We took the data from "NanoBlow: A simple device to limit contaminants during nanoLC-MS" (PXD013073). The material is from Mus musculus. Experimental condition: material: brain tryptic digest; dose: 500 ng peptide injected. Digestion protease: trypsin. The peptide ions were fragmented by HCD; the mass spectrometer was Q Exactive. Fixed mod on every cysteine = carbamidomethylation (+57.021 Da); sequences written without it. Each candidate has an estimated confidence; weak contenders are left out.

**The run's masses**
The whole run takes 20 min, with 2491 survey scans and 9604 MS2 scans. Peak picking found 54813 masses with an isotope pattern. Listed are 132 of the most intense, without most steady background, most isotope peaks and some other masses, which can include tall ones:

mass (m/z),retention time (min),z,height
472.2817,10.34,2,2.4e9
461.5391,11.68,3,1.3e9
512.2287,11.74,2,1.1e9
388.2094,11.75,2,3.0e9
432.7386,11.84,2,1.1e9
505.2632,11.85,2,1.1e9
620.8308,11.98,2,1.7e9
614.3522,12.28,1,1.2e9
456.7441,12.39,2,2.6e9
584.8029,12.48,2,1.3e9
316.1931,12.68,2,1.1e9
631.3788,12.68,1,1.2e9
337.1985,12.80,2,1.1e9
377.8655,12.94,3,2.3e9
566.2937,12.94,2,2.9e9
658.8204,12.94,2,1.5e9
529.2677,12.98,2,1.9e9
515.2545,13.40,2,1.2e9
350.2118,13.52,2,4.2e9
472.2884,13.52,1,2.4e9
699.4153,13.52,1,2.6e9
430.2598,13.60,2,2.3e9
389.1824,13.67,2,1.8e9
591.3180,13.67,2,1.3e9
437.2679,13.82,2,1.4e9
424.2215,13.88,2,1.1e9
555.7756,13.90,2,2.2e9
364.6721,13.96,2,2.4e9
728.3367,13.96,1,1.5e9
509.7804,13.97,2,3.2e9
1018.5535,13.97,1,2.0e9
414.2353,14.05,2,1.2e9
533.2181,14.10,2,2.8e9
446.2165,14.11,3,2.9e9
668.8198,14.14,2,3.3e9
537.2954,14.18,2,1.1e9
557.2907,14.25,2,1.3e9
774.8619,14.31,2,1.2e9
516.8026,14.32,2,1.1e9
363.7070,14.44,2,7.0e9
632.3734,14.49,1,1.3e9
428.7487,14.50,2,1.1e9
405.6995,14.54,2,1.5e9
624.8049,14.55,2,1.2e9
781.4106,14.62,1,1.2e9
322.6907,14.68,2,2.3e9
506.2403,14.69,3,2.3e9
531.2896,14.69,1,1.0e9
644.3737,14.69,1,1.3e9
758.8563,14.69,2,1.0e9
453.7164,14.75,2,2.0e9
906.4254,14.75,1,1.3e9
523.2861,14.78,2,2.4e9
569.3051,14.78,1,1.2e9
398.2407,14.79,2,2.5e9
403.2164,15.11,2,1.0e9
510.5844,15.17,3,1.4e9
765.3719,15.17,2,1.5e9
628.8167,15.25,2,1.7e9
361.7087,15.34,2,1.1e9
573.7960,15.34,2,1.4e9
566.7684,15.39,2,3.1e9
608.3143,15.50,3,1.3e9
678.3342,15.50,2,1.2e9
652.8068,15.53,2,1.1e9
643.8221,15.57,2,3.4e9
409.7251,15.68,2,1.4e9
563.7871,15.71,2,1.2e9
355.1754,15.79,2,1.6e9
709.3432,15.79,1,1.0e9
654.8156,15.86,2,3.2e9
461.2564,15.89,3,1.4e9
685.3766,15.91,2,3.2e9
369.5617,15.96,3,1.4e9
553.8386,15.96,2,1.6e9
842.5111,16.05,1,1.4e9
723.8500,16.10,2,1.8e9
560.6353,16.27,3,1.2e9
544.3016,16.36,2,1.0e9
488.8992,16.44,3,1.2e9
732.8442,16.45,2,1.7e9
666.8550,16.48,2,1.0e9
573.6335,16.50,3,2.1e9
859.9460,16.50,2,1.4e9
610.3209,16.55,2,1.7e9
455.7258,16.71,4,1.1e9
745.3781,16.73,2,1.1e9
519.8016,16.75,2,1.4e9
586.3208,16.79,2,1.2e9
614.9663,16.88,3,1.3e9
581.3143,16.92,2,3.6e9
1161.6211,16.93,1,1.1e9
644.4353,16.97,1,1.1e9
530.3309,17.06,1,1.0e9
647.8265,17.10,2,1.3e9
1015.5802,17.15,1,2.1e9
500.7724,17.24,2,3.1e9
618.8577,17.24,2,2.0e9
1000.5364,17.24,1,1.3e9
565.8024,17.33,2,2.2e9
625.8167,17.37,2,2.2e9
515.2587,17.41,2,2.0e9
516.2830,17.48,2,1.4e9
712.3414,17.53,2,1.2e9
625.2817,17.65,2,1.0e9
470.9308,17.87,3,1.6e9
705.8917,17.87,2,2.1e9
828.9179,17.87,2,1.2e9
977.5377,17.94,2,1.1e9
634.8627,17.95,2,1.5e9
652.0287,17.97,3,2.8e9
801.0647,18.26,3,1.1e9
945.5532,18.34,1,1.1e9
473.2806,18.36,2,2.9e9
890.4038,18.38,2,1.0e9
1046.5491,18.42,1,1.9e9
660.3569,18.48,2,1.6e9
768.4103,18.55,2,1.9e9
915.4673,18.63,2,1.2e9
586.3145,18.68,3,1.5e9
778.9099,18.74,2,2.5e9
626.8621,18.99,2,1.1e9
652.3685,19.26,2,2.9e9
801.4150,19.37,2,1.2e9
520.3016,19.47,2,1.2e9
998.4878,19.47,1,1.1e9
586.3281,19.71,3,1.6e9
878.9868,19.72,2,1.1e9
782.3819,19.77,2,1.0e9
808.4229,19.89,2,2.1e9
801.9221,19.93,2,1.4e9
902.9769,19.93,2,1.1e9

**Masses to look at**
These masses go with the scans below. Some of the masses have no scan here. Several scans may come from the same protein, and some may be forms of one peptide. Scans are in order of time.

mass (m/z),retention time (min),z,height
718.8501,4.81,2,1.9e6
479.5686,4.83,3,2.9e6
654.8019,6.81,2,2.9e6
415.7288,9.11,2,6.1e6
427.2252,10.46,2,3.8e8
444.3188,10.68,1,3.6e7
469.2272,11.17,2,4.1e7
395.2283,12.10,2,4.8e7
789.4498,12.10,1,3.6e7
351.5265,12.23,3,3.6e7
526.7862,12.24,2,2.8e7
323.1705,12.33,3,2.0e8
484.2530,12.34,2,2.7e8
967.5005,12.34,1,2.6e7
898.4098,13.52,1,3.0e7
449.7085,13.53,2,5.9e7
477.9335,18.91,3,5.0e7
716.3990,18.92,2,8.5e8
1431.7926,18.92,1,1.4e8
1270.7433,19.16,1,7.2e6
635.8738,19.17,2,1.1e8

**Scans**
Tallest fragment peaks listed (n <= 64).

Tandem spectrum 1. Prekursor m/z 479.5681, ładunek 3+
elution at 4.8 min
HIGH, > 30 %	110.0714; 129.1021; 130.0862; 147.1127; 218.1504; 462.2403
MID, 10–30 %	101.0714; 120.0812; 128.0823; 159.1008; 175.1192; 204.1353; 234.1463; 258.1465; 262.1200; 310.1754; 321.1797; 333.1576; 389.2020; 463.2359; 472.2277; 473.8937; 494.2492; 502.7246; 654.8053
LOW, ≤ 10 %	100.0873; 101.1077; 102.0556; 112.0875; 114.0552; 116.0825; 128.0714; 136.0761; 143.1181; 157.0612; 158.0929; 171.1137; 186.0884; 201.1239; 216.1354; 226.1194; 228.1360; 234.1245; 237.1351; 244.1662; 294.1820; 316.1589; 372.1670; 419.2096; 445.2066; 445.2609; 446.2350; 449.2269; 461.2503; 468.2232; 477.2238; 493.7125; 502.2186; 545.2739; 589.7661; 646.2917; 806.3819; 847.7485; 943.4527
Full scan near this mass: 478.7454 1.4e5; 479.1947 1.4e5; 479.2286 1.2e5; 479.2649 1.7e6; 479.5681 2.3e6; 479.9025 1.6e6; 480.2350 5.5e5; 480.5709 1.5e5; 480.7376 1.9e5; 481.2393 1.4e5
Top hit: KNNHHEENISSK, probability 99%
Protein: Spectrin alpha chain, non-erythrocytic 1 (Sptan1, P16546)
Ions assigned: 147.1127: y1 +K, 234.1463: y2 +S, 321.1797: y3 +S, 806.3819: y7, 943.4527: y8 +H, 472.2277: y8^2, 654.8053: y11^2 +NNH, 494.2492: b4, 316.1589: b5^2 +H, 445.2066: b7^2 +EE, 502.2186: b8^2 +N, 129.1021: y1-H2O, 130.0862: y1-NH3, 216.1354: y2-H2O, 646.2917: y11-NH3^2, 226.1194: b2-NH3, 477.2238: b4-NH3, 372.1670: b6-NH3^2, 493.7125: b8-NH3^2, 101.1077: a1, 473.8937: p-NH3^3, 102.0556: immonium E, 110.0714: immonium H

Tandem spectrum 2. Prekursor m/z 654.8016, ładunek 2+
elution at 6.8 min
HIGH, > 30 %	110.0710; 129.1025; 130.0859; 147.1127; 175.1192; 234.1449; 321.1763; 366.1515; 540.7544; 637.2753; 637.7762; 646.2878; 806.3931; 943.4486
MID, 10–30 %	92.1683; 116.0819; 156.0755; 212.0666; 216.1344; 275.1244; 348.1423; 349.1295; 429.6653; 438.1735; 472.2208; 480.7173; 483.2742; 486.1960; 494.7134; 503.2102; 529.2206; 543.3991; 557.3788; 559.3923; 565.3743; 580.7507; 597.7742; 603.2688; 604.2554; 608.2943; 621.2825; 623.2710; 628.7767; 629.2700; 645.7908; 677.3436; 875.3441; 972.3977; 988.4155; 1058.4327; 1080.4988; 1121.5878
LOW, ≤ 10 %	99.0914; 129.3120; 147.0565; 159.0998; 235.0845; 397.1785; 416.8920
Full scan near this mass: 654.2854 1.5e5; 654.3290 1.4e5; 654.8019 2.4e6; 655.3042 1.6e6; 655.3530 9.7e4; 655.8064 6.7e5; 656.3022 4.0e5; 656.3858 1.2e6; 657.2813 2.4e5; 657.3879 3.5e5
Relative to scan 1, the neutral mass is about 128.09 Da lighter. Recurring here: scan 1's y1, y2, y3, y7, y8 and y8^2. Moved by the same mass, divided by the ion's charge: that scan's b4 to 366.1515 (b3 here), b8^2 to 438.1735 (b7^2 here).
Top hit: NNHHEENISSK, probability 99%
Protein: Spectrin alpha chain, non-erythrocytic 1 (Sptan1, P16546)
Ions assigned: 147.1127: y1 +K, 234.1449: y2 +S, 321.1763: y3 +S, 677.3436: y6 +ENI, 806.3931: y7 +E, 943.4486: y8 +H, 472.2208: y8^2, 1080.4988: y9 +H, 540.7544: y9^2, 597.7742: y10^2 +N, 366.1515: b3 +NNH, 503.2102: b4 +H, 875.3441: b7 +EEN, 438.1735: b7^2, 988.4155: b8 +I, 494.7134: b8^2, 129.1025: y1-H2O, 130.0859: y1-NH3, 216.1344: y2-H2O, 212.0666: b2-NH3, 348.1423: b3-H2O, 349.1295: b3-NH3, 429.6653: b7-NH3^2, 486.1960: b8-NH3^2, 1058.4327: b9-NH3, 529.2206: b9-H2O^2, 645.7908: p-H2O^2, 646.2878: p-NH3^2, 275.1244: int(HH), 110.0710: immonium H

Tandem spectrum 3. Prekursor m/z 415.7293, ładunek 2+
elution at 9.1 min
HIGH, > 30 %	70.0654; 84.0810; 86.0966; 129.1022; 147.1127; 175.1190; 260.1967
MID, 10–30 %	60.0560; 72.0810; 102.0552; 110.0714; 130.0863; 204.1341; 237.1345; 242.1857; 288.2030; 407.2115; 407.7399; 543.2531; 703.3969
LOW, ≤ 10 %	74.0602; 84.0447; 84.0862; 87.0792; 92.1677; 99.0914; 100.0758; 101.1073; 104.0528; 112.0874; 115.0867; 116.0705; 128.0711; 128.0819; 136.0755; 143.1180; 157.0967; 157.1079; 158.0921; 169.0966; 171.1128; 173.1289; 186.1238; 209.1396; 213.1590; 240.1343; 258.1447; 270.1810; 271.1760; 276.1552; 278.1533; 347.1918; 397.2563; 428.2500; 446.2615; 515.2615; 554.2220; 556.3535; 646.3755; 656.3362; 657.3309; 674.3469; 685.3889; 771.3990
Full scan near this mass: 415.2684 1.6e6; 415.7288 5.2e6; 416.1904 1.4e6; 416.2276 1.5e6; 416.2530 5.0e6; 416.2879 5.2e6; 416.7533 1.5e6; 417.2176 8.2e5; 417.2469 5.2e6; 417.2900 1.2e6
Top hit: RSSPDLR, probability 60%
Ions assigned: 175.1190: y1 +R, 288.2030: y2 +L, 674.3469: y6, 543.2531: b5, 656.3362: b6 +L, 157.1079: y1-H2O, 158.0921: y1-NH3, 271.1760: y2-NH3, 407.2115: p-NH3^2, 70.0654: immonium P, 86.0966: immonium L/I, 112.0874: immonium R-NH3

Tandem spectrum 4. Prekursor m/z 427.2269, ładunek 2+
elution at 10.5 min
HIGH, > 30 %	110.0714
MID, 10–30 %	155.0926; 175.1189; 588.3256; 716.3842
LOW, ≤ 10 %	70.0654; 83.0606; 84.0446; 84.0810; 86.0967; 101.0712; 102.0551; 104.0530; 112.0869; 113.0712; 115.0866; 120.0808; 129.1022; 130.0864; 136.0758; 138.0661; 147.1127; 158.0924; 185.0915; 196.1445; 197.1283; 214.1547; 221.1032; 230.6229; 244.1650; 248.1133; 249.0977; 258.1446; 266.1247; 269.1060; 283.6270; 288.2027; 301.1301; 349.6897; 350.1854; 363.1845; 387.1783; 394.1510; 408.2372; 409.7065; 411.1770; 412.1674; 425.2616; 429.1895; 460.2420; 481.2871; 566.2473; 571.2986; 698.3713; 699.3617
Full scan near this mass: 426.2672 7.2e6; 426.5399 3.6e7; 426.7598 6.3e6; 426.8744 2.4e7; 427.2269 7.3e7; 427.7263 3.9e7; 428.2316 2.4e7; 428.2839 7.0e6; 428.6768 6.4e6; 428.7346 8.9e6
Top hit: HGANWLR, probability 65%; else HGNAWLR, probability 10%
These differ by one swap of neighbours.
Ions assigned for the first candidate: 175.1189: y1 +R, 288.2027: y2 +L, 588.3256: y4 +NW, 716.3842: y6 +GA, 266.1247: b3 +HGA, 566.2473: b5 +NW, 283.6270: b5^2, 158.0924: y1-NH3, 571.2986: y4-NH3, 699.3617: y6-NH3, 350.1854: y6-NH3^2, 248.1133: b3-H2O, 301.1301: int(NW), 429.1895: int(GANW), 86.0967: immonium L/I, 110.0714: immonium H, 112.0869: immonium R-NH3

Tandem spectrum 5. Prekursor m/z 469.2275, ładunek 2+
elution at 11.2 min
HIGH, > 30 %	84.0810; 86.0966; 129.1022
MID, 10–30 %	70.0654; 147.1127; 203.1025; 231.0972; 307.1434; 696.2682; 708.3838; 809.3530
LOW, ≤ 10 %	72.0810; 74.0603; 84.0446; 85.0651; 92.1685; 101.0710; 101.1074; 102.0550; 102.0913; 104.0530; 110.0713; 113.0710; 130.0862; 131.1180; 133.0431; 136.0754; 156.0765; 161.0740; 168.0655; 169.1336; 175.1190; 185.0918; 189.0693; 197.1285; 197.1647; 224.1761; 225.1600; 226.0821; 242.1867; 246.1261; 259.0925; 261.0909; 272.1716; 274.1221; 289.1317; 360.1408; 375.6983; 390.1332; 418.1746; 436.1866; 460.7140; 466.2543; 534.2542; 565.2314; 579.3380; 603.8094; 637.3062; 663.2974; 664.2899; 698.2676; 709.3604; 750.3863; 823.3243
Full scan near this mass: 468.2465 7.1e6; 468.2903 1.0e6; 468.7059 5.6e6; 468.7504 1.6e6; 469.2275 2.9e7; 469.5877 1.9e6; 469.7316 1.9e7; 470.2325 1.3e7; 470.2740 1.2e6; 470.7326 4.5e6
Top hit: KLMEECK, probability 99%
Protein: Vesicle-associated membrane protein-associated protein A (Vapa, Q9WV55)
Ions assigned: 147.1127: y1 +K, 307.1434: y2 +C, 436.1866: y3 +E, 565.2314: y4 +E, 696.2682: y5 +M, 809.3530: y6 +L, 242.1867: b2 +KL, 129.1022: y1-H2O, 130.0862: y1-NH3, 289.1317: y2-H2O, 418.1746: y3-H2O, 224.1761: b2-H2O, 225.1600: b2-NH3, 101.1074: a1, 460.7140: p-NH3^2, 390.1332: int(MEE), 84.0446: immonium E-H2O, 84.0810: immonium K-NH3, 86.0966: immonium L/I, 102.0550: immonium E, 104.0530: immonium M, 133.0431: immonium C(cam)

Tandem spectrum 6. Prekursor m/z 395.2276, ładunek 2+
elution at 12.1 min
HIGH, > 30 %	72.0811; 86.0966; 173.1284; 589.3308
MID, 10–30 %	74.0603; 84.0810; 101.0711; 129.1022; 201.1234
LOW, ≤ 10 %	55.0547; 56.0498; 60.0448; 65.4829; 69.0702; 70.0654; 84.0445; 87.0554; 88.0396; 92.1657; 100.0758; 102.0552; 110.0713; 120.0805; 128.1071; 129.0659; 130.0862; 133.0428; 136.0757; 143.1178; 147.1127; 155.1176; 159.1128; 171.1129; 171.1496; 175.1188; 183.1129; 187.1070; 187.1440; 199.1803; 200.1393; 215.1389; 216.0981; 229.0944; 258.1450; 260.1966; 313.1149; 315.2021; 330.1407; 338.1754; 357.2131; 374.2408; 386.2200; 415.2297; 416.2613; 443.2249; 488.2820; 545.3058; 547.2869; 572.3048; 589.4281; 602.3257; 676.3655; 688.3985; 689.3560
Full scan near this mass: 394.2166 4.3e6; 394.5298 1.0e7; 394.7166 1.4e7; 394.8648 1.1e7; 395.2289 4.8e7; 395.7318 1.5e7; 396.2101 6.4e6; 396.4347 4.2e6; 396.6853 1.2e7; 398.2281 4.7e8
Top hit: TVTNNLK, probability 99%
Protein: Tropomyosin alpha-1 chain (Tpm1, P58771)
Ions assigned: 147.1127: y1 +K, 260.1966: y2 +L, 374.2408: y3 +N, 488.2820: y4 +N, 589.3308: y5 +T, 688.3985: y6 +V, 201.1234: b2 +TV, 129.1022: y1-H2O, 130.0862: y1-NH3, 357.2131: y3-NH3, 572.3048: y5-NH3, 183.1129: b2-H2O, 74.0603: a1, 173.1284: a2, 386.2200: p-H2O^2, 216.0981: int(TN), 229.0944: int(NN), 330.1407: int(TNN), 443.2249: int(TNNL), 72.0811: immonium V, 84.0810: immonium K-NH3, 86.0966: immonium L/I, 87.0554: immonium N

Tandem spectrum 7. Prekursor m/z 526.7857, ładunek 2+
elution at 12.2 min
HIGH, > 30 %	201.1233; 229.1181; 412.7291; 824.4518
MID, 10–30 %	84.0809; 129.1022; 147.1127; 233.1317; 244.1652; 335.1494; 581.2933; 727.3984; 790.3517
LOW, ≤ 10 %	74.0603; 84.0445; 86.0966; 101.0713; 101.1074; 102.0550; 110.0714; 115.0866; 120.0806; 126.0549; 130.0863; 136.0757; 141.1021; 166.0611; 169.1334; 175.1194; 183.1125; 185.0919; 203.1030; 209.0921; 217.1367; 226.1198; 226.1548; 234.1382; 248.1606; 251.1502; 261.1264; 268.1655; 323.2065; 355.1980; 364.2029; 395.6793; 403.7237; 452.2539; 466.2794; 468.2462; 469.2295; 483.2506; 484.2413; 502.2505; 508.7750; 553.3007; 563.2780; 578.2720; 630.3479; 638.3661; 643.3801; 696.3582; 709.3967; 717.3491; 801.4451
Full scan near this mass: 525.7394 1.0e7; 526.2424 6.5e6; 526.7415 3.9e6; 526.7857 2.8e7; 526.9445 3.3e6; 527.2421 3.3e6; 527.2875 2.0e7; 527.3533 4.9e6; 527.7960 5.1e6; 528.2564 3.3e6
Top hit: VEPPKEEPK, probability 99%
Protein: Heat shock 70 kDa protein 4 (Hspa4, Q61316)
Ions assigned: 147.1127: y1 +K, 244.1652: y2 +P, 502.2505: y4 +EE, 630.3479: y5 +K, 727.3984: y6 +P, 364.2029: y6^2, 824.4518: y7 +P, 412.7291: y7^2, 229.1181: b2 +VE, 129.1022: y1-H2O, 130.0863: y1-NH3, 226.1548: y2-H2O, 355.1980: y3-H2O, 484.2413: y4-H2O, 403.7237: y7-H2O^2, 468.2462: y8-H2O^2, 201.1233: a2, 323.2065: int(PPK), 581.2933: int(PPKEE), 84.0445: immonium E-H2O, 84.0809: immonium K-NH3, 101.1074: immonium K, 102.0550: immonium E

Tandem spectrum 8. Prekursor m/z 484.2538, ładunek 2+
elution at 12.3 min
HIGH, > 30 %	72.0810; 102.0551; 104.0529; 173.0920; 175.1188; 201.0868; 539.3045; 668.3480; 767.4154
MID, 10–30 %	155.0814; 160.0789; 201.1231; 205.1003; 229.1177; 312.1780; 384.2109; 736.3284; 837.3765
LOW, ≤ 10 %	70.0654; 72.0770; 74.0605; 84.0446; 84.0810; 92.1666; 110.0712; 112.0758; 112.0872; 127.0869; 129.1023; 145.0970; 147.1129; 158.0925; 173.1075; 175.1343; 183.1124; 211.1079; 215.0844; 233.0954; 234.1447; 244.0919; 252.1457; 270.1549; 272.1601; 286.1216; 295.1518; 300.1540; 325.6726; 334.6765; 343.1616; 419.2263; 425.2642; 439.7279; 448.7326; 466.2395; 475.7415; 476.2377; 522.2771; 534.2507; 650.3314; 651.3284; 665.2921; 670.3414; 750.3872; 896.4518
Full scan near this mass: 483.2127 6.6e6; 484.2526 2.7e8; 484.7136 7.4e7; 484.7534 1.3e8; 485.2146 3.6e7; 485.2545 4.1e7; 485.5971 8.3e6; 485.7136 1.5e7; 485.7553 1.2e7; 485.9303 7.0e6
Top hit: AEVENLHR, probability 99%
Protein: Myelin-oligodendrocyte glycoprotein (Mog, Q61885)
Ions assigned: 175.1188: y1 +R, 312.1780: y2 +H, 425.2642: y3 +L, 539.3045: y4 +N, 270.1549: y4^2, 668.3480: y5 +E, 334.6765: y5^2, 767.4154: y6 +V, 384.2109: y6^2, 896.4518: y7 +E, 448.7326: y7^2, 201.0868: b2 +AE, 300.1540: b3 +V, 158.0925: y1-NH3, 295.1518: y2-NH3, 522.2771: y4-NH3, 650.3314: y5-H2O, 325.6726: y5-H2O^2, 750.3872: y6-NH3, 439.7279: y7-H2O^2, 173.0920: a2, 272.1601: a3, 475.7415: p-NH3^2, 201.1231: int(EV-CO), 211.1079: int(EV-H2O), 229.1177: int(EV), 244.0919: int(EN), 343.1616: int(VEN), 72.0810: immonium V, 84.0446: immonium E-H2O, 102.0551: immonium E, 110.0712: immonium H, 112.0872: immonium R-NH3

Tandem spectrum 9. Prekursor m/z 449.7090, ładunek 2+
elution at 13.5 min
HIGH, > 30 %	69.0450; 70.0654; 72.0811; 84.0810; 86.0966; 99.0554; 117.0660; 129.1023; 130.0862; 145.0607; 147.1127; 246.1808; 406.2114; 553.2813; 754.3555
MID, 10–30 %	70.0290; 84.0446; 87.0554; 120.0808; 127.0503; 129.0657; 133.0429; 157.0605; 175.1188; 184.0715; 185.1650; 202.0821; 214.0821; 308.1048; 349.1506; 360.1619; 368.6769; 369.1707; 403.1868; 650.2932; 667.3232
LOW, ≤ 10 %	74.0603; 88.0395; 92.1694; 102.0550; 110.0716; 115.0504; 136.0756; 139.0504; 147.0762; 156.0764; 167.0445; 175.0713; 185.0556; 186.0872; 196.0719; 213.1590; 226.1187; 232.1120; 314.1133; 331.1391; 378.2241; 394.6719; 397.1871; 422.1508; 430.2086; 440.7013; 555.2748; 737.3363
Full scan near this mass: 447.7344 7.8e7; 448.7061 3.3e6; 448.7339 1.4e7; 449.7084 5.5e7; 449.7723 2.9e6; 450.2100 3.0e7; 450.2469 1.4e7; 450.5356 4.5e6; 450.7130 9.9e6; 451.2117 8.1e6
Top hit: GSSNFCVK, probability 99%
Protein: S-adenosylhomocysteine hydrolase-like protein 1 (Ahcyl1, Q80SW1)
Ions assigned: 147.1127: y1 +K, 246.1808: y2 +V, 406.2114: y3 +C, 553.2813: y4 +F, 667.3232: y5 +N, 754.3555: y6 +S, 145.0607: b2 +GS, 129.1023: y1-H2O, 130.0862: y1-NH3, 650.2932: y5-NH3, 368.6769: y6-H2O^2, 369.1707: y6-NH3^2, 127.0503: b2-H2O, 214.0821: b3-H2O, 117.0660: a2, 440.7013: p-H2O^2, 147.0762: int(SS-CO), 157.0605: int(SS-H2O), 175.0713: int(SS), 184.0715: int(SN-H2O), 202.0821: int(SN), 308.1048: int(FC), 331.1391: int(SNF-H2O), 349.1506: int(SNF), 422.1508: int(NFC), 72.0811: immonium V, 84.0810: immonium K-NH3, 87.0554: immonium N, 120.0808: immonium F, 133.0429: immonium C(cam)

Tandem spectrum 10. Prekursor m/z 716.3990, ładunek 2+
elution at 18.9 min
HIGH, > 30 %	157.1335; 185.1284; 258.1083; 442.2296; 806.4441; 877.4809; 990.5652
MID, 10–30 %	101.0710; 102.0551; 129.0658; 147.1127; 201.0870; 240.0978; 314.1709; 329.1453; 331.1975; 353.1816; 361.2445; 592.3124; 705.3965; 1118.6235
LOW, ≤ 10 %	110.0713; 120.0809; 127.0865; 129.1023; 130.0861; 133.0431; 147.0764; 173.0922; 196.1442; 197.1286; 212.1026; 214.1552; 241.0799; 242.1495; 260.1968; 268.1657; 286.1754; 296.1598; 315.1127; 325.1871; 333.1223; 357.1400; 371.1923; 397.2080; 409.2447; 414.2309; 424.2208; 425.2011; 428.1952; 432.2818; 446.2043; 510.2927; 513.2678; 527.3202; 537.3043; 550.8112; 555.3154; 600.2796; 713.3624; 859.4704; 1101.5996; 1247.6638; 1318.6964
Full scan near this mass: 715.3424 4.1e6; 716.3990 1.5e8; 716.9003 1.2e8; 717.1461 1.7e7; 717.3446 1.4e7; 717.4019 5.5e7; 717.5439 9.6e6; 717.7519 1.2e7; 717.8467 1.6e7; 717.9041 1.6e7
Top hit: LAEQIATLCATLK, probability 99%
Protein: Syntaxin-binding protein 1 (Stxbp1, O08599)
Ions assigned: 147.1127: y1 +K, 260.1968: y2 +L, 361.2445: y3 +T, 432.2818: y4 +A, 592.3124: y5 +C, 705.3965: y6 +L, 806.4441: y7 +T, 877.4809: y8 +A, 990.5652: y9 +I, 1118.6235: y10 +Q, 1247.6638: y11 +E, 1318.6964: y12 +A, 185.1284: b2 +LA, 314.1709: b3 +E, 442.2296: b4 +Q, 555.3154: b5 +I, 129.1023: y1-H2O, 130.0861: y1-NH3, 859.4704: y8-H2O, 1101.5996: y10-NH3, 550.8112: y10-H2O^2, 296.1598: b3-H2O, 424.2208: b4-H2O, 425.2011: b4-NH3, 537.3043: b5-H2O, 157.1335: a2, 286.1754: a3, 527.3202: a5, 173.0922: int(AT), 201.0870: int(AE), 214.1552: int(QI-CO), 240.0978: int(EQ-H2O), 242.1495: int(QI), 258.1083: int(EQ), 315.1127: int(CAT-H2O), 329.1453: int(AEQ), 333.1223: int(CAT), 353.1816: int(EQI-H2O), 371.1923: int(EQI), 446.2043: int(ATLC), 101.0710: immonium Q, 102.0551: immonium E, 133.0431: immonium C(cam)

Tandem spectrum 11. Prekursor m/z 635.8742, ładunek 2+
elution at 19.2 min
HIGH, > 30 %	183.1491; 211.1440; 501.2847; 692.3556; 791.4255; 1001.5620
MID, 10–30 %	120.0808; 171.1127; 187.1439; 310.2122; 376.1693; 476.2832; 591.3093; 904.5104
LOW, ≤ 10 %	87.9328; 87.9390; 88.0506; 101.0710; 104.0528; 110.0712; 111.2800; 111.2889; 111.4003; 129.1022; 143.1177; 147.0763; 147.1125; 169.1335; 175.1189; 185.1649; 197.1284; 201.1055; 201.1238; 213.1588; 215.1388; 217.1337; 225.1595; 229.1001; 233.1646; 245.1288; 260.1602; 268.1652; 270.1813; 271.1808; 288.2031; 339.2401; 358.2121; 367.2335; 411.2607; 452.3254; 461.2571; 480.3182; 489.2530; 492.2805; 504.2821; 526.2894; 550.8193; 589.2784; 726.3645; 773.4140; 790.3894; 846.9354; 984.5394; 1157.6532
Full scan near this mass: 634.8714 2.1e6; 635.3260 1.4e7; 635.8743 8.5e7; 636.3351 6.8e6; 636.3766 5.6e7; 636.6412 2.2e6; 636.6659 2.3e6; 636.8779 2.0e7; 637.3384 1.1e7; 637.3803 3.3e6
Top hit: LGVPIVTDSTLR, probability 99%
Protein: Syntaxin-binding protein 1 (Stxbp1, O08599)
Ions assigned: 175.1189: y1 +R, 288.2031: y2 +L, 476.2832: y4 +ST, 591.3093: y5 +D, 692.3556: y6 +T, 791.4255: y7 +V, 904.5104: y8 +I, 1001.5620: y9 +P, 501.2847: y9^2, 550.8193: y10^2 +V, 1157.6532: y11 +G, 171.1127: b2 +LG, 270.1813: b3 +V, 367.2335: b4 +P, 480.3182: b5 +I, 773.4140: y7-H2O, 984.5394: y9-NH3, 492.2805: y9-H2O^2, 143.1177: a2, 339.2401: a4, 452.3254: a5, 169.1335: int(VP-CO), 183.1491: int(PI-CO), 185.1649: int(IV-CO), 187.1439: int(TL-CO), 197.1284: int(VP), 201.1238: int(VT), 211.1440: int(PI), 213.1588: int(IV), 215.1388: int(TL), 310.2122: int(VPI), 411.2607: int(PIVT), 526.2894: int(PIVTD)

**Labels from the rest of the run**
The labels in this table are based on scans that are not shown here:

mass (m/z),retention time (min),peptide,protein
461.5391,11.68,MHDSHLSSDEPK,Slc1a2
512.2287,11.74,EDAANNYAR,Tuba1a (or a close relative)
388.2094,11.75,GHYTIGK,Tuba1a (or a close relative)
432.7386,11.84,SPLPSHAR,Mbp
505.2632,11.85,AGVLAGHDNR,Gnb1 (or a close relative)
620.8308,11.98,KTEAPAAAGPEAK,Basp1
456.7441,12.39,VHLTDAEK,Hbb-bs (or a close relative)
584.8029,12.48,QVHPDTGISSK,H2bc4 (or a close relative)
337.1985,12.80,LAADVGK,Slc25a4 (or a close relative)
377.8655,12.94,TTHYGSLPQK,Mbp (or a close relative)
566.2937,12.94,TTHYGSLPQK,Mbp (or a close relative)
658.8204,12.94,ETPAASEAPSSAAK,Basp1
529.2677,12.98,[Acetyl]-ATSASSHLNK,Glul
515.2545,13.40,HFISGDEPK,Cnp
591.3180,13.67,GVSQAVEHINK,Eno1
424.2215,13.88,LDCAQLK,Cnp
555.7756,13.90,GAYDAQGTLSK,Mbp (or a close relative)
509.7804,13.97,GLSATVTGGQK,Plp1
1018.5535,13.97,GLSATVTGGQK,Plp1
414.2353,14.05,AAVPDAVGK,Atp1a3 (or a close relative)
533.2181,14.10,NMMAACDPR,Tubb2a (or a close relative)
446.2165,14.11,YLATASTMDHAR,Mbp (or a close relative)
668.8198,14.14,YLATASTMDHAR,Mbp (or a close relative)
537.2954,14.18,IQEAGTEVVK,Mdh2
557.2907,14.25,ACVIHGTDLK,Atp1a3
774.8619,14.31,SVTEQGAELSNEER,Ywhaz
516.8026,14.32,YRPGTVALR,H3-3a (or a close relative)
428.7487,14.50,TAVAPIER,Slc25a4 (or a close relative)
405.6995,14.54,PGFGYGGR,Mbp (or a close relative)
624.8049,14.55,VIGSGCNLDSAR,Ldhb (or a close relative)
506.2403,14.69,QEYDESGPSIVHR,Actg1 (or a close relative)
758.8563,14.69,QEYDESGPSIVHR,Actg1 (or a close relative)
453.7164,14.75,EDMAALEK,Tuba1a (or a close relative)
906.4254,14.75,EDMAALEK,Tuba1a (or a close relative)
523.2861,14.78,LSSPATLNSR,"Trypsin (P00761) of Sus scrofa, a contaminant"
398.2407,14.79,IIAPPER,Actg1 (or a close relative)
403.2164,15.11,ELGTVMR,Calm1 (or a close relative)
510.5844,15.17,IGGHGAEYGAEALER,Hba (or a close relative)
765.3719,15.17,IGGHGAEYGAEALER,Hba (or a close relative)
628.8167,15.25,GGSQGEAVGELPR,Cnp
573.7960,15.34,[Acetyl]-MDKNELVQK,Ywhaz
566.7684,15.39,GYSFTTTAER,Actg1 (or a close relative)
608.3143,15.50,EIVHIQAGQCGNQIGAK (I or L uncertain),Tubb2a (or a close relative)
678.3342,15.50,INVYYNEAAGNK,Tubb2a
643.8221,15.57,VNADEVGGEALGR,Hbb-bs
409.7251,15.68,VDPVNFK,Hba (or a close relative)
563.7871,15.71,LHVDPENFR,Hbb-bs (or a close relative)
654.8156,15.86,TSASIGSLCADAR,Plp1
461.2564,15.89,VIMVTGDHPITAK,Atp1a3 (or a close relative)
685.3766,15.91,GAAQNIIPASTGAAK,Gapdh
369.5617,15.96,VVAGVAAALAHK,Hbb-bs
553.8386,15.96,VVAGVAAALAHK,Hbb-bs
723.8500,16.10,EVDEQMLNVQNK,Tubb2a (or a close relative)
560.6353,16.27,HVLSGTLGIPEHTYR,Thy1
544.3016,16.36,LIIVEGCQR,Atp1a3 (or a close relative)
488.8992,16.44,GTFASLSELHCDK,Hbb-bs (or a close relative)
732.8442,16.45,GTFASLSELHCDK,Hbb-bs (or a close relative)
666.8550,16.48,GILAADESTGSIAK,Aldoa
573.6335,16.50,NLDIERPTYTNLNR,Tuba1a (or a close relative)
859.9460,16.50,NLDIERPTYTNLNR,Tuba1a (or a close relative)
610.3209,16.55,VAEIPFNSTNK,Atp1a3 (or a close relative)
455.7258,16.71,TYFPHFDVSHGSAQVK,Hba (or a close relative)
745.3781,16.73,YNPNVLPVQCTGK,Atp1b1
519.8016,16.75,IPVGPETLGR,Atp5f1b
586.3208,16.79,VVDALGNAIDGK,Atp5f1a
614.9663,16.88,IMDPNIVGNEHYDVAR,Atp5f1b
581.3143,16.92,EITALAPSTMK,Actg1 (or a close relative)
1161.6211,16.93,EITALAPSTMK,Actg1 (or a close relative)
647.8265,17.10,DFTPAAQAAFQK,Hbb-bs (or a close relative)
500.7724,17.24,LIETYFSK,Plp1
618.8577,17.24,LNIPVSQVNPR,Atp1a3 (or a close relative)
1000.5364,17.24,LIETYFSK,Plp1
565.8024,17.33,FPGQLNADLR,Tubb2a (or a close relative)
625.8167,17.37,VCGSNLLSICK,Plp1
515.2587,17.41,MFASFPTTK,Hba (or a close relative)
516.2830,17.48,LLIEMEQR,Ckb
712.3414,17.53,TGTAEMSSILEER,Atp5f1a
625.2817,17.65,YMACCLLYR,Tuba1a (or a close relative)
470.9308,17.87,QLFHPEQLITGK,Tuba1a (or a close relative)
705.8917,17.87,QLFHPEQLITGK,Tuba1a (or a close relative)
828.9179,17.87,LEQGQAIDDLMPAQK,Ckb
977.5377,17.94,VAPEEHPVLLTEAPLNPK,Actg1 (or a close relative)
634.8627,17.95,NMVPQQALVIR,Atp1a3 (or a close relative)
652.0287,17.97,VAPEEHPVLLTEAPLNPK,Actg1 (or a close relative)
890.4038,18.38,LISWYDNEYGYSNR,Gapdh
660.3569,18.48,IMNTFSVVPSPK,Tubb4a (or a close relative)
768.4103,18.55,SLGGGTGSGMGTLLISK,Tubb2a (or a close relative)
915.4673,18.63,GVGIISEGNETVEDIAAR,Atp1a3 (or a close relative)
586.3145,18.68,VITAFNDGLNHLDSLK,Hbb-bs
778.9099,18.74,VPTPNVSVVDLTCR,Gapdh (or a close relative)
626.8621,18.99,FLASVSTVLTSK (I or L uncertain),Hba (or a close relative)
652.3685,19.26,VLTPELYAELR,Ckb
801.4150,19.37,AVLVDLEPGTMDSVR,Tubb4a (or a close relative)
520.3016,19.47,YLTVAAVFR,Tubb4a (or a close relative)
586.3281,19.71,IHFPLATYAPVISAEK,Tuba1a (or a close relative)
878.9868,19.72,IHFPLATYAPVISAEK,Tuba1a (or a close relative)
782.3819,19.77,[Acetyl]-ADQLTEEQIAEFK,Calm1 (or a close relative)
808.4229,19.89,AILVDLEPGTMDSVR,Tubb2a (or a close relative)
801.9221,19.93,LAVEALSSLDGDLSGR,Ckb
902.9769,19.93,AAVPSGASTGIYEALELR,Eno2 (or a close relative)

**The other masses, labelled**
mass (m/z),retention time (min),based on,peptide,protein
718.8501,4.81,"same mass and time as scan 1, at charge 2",KNNHHEENISSK,Sptan1
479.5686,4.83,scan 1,KNNHHEENISSK,Sptan1
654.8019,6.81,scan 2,NNHHEENISSK,Sptan1
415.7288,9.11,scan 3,RSSPDLR (uncertain),-
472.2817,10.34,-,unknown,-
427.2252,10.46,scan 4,HGANWLR (uncertain),-
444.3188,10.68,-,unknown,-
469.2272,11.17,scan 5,KLMEECK,Vapa
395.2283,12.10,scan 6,TVTNNLK,Tpm1
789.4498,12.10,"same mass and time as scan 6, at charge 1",TVTNNLK,Tpm1
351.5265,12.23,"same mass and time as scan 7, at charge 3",VEPPKEEPK,Hspa4
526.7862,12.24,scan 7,VEPPKEEPK,Hspa4
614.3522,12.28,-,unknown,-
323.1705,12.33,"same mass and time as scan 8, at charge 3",AEVENLHR,Mog
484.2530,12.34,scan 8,AEVENLHR,Mog
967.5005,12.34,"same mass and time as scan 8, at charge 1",AEVENLHR,Mog
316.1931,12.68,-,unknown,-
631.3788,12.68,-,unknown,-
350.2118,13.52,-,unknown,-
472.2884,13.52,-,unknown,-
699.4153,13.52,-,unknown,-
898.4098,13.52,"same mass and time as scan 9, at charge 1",GSSNFCVK,Ahcyl1
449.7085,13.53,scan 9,GSSNFCVK,Ahcyl1
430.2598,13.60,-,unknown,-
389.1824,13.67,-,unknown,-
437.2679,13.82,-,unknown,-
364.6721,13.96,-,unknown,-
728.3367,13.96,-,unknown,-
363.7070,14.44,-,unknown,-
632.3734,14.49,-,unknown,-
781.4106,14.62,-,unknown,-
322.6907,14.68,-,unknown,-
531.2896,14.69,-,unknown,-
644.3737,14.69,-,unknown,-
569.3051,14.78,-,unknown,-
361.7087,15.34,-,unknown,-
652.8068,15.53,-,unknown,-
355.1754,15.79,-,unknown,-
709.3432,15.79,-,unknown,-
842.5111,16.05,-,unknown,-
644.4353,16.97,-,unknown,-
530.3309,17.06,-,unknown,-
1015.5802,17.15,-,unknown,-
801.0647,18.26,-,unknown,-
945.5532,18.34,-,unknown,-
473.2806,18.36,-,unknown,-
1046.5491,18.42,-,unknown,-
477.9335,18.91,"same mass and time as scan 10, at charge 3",LAEQIATLCATLK,Stxbp1
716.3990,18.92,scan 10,LAEQIATLCATLK,Stxbp1
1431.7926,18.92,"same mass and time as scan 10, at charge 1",LAEQIATLCATLK,Stxbp1
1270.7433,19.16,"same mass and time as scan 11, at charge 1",LGVPIVTDSTLR,Stxbp1
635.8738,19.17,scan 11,LGVPIVTDSTLR,Stxbp1
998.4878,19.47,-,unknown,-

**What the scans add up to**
- Scans 1 and 2: 2 peptides of Spectrin alpha chain, non-erythrocytic 1 (Sptan1, P16546). These scans cover residues 1939-1950 of its 2472 residues.
- Scans 10 and 11: 2 peptides of Syntaxin-binding protein 1 (Stxbp1, O08599). These scans cover residues 172-184 and 446-457 of its 594 residues.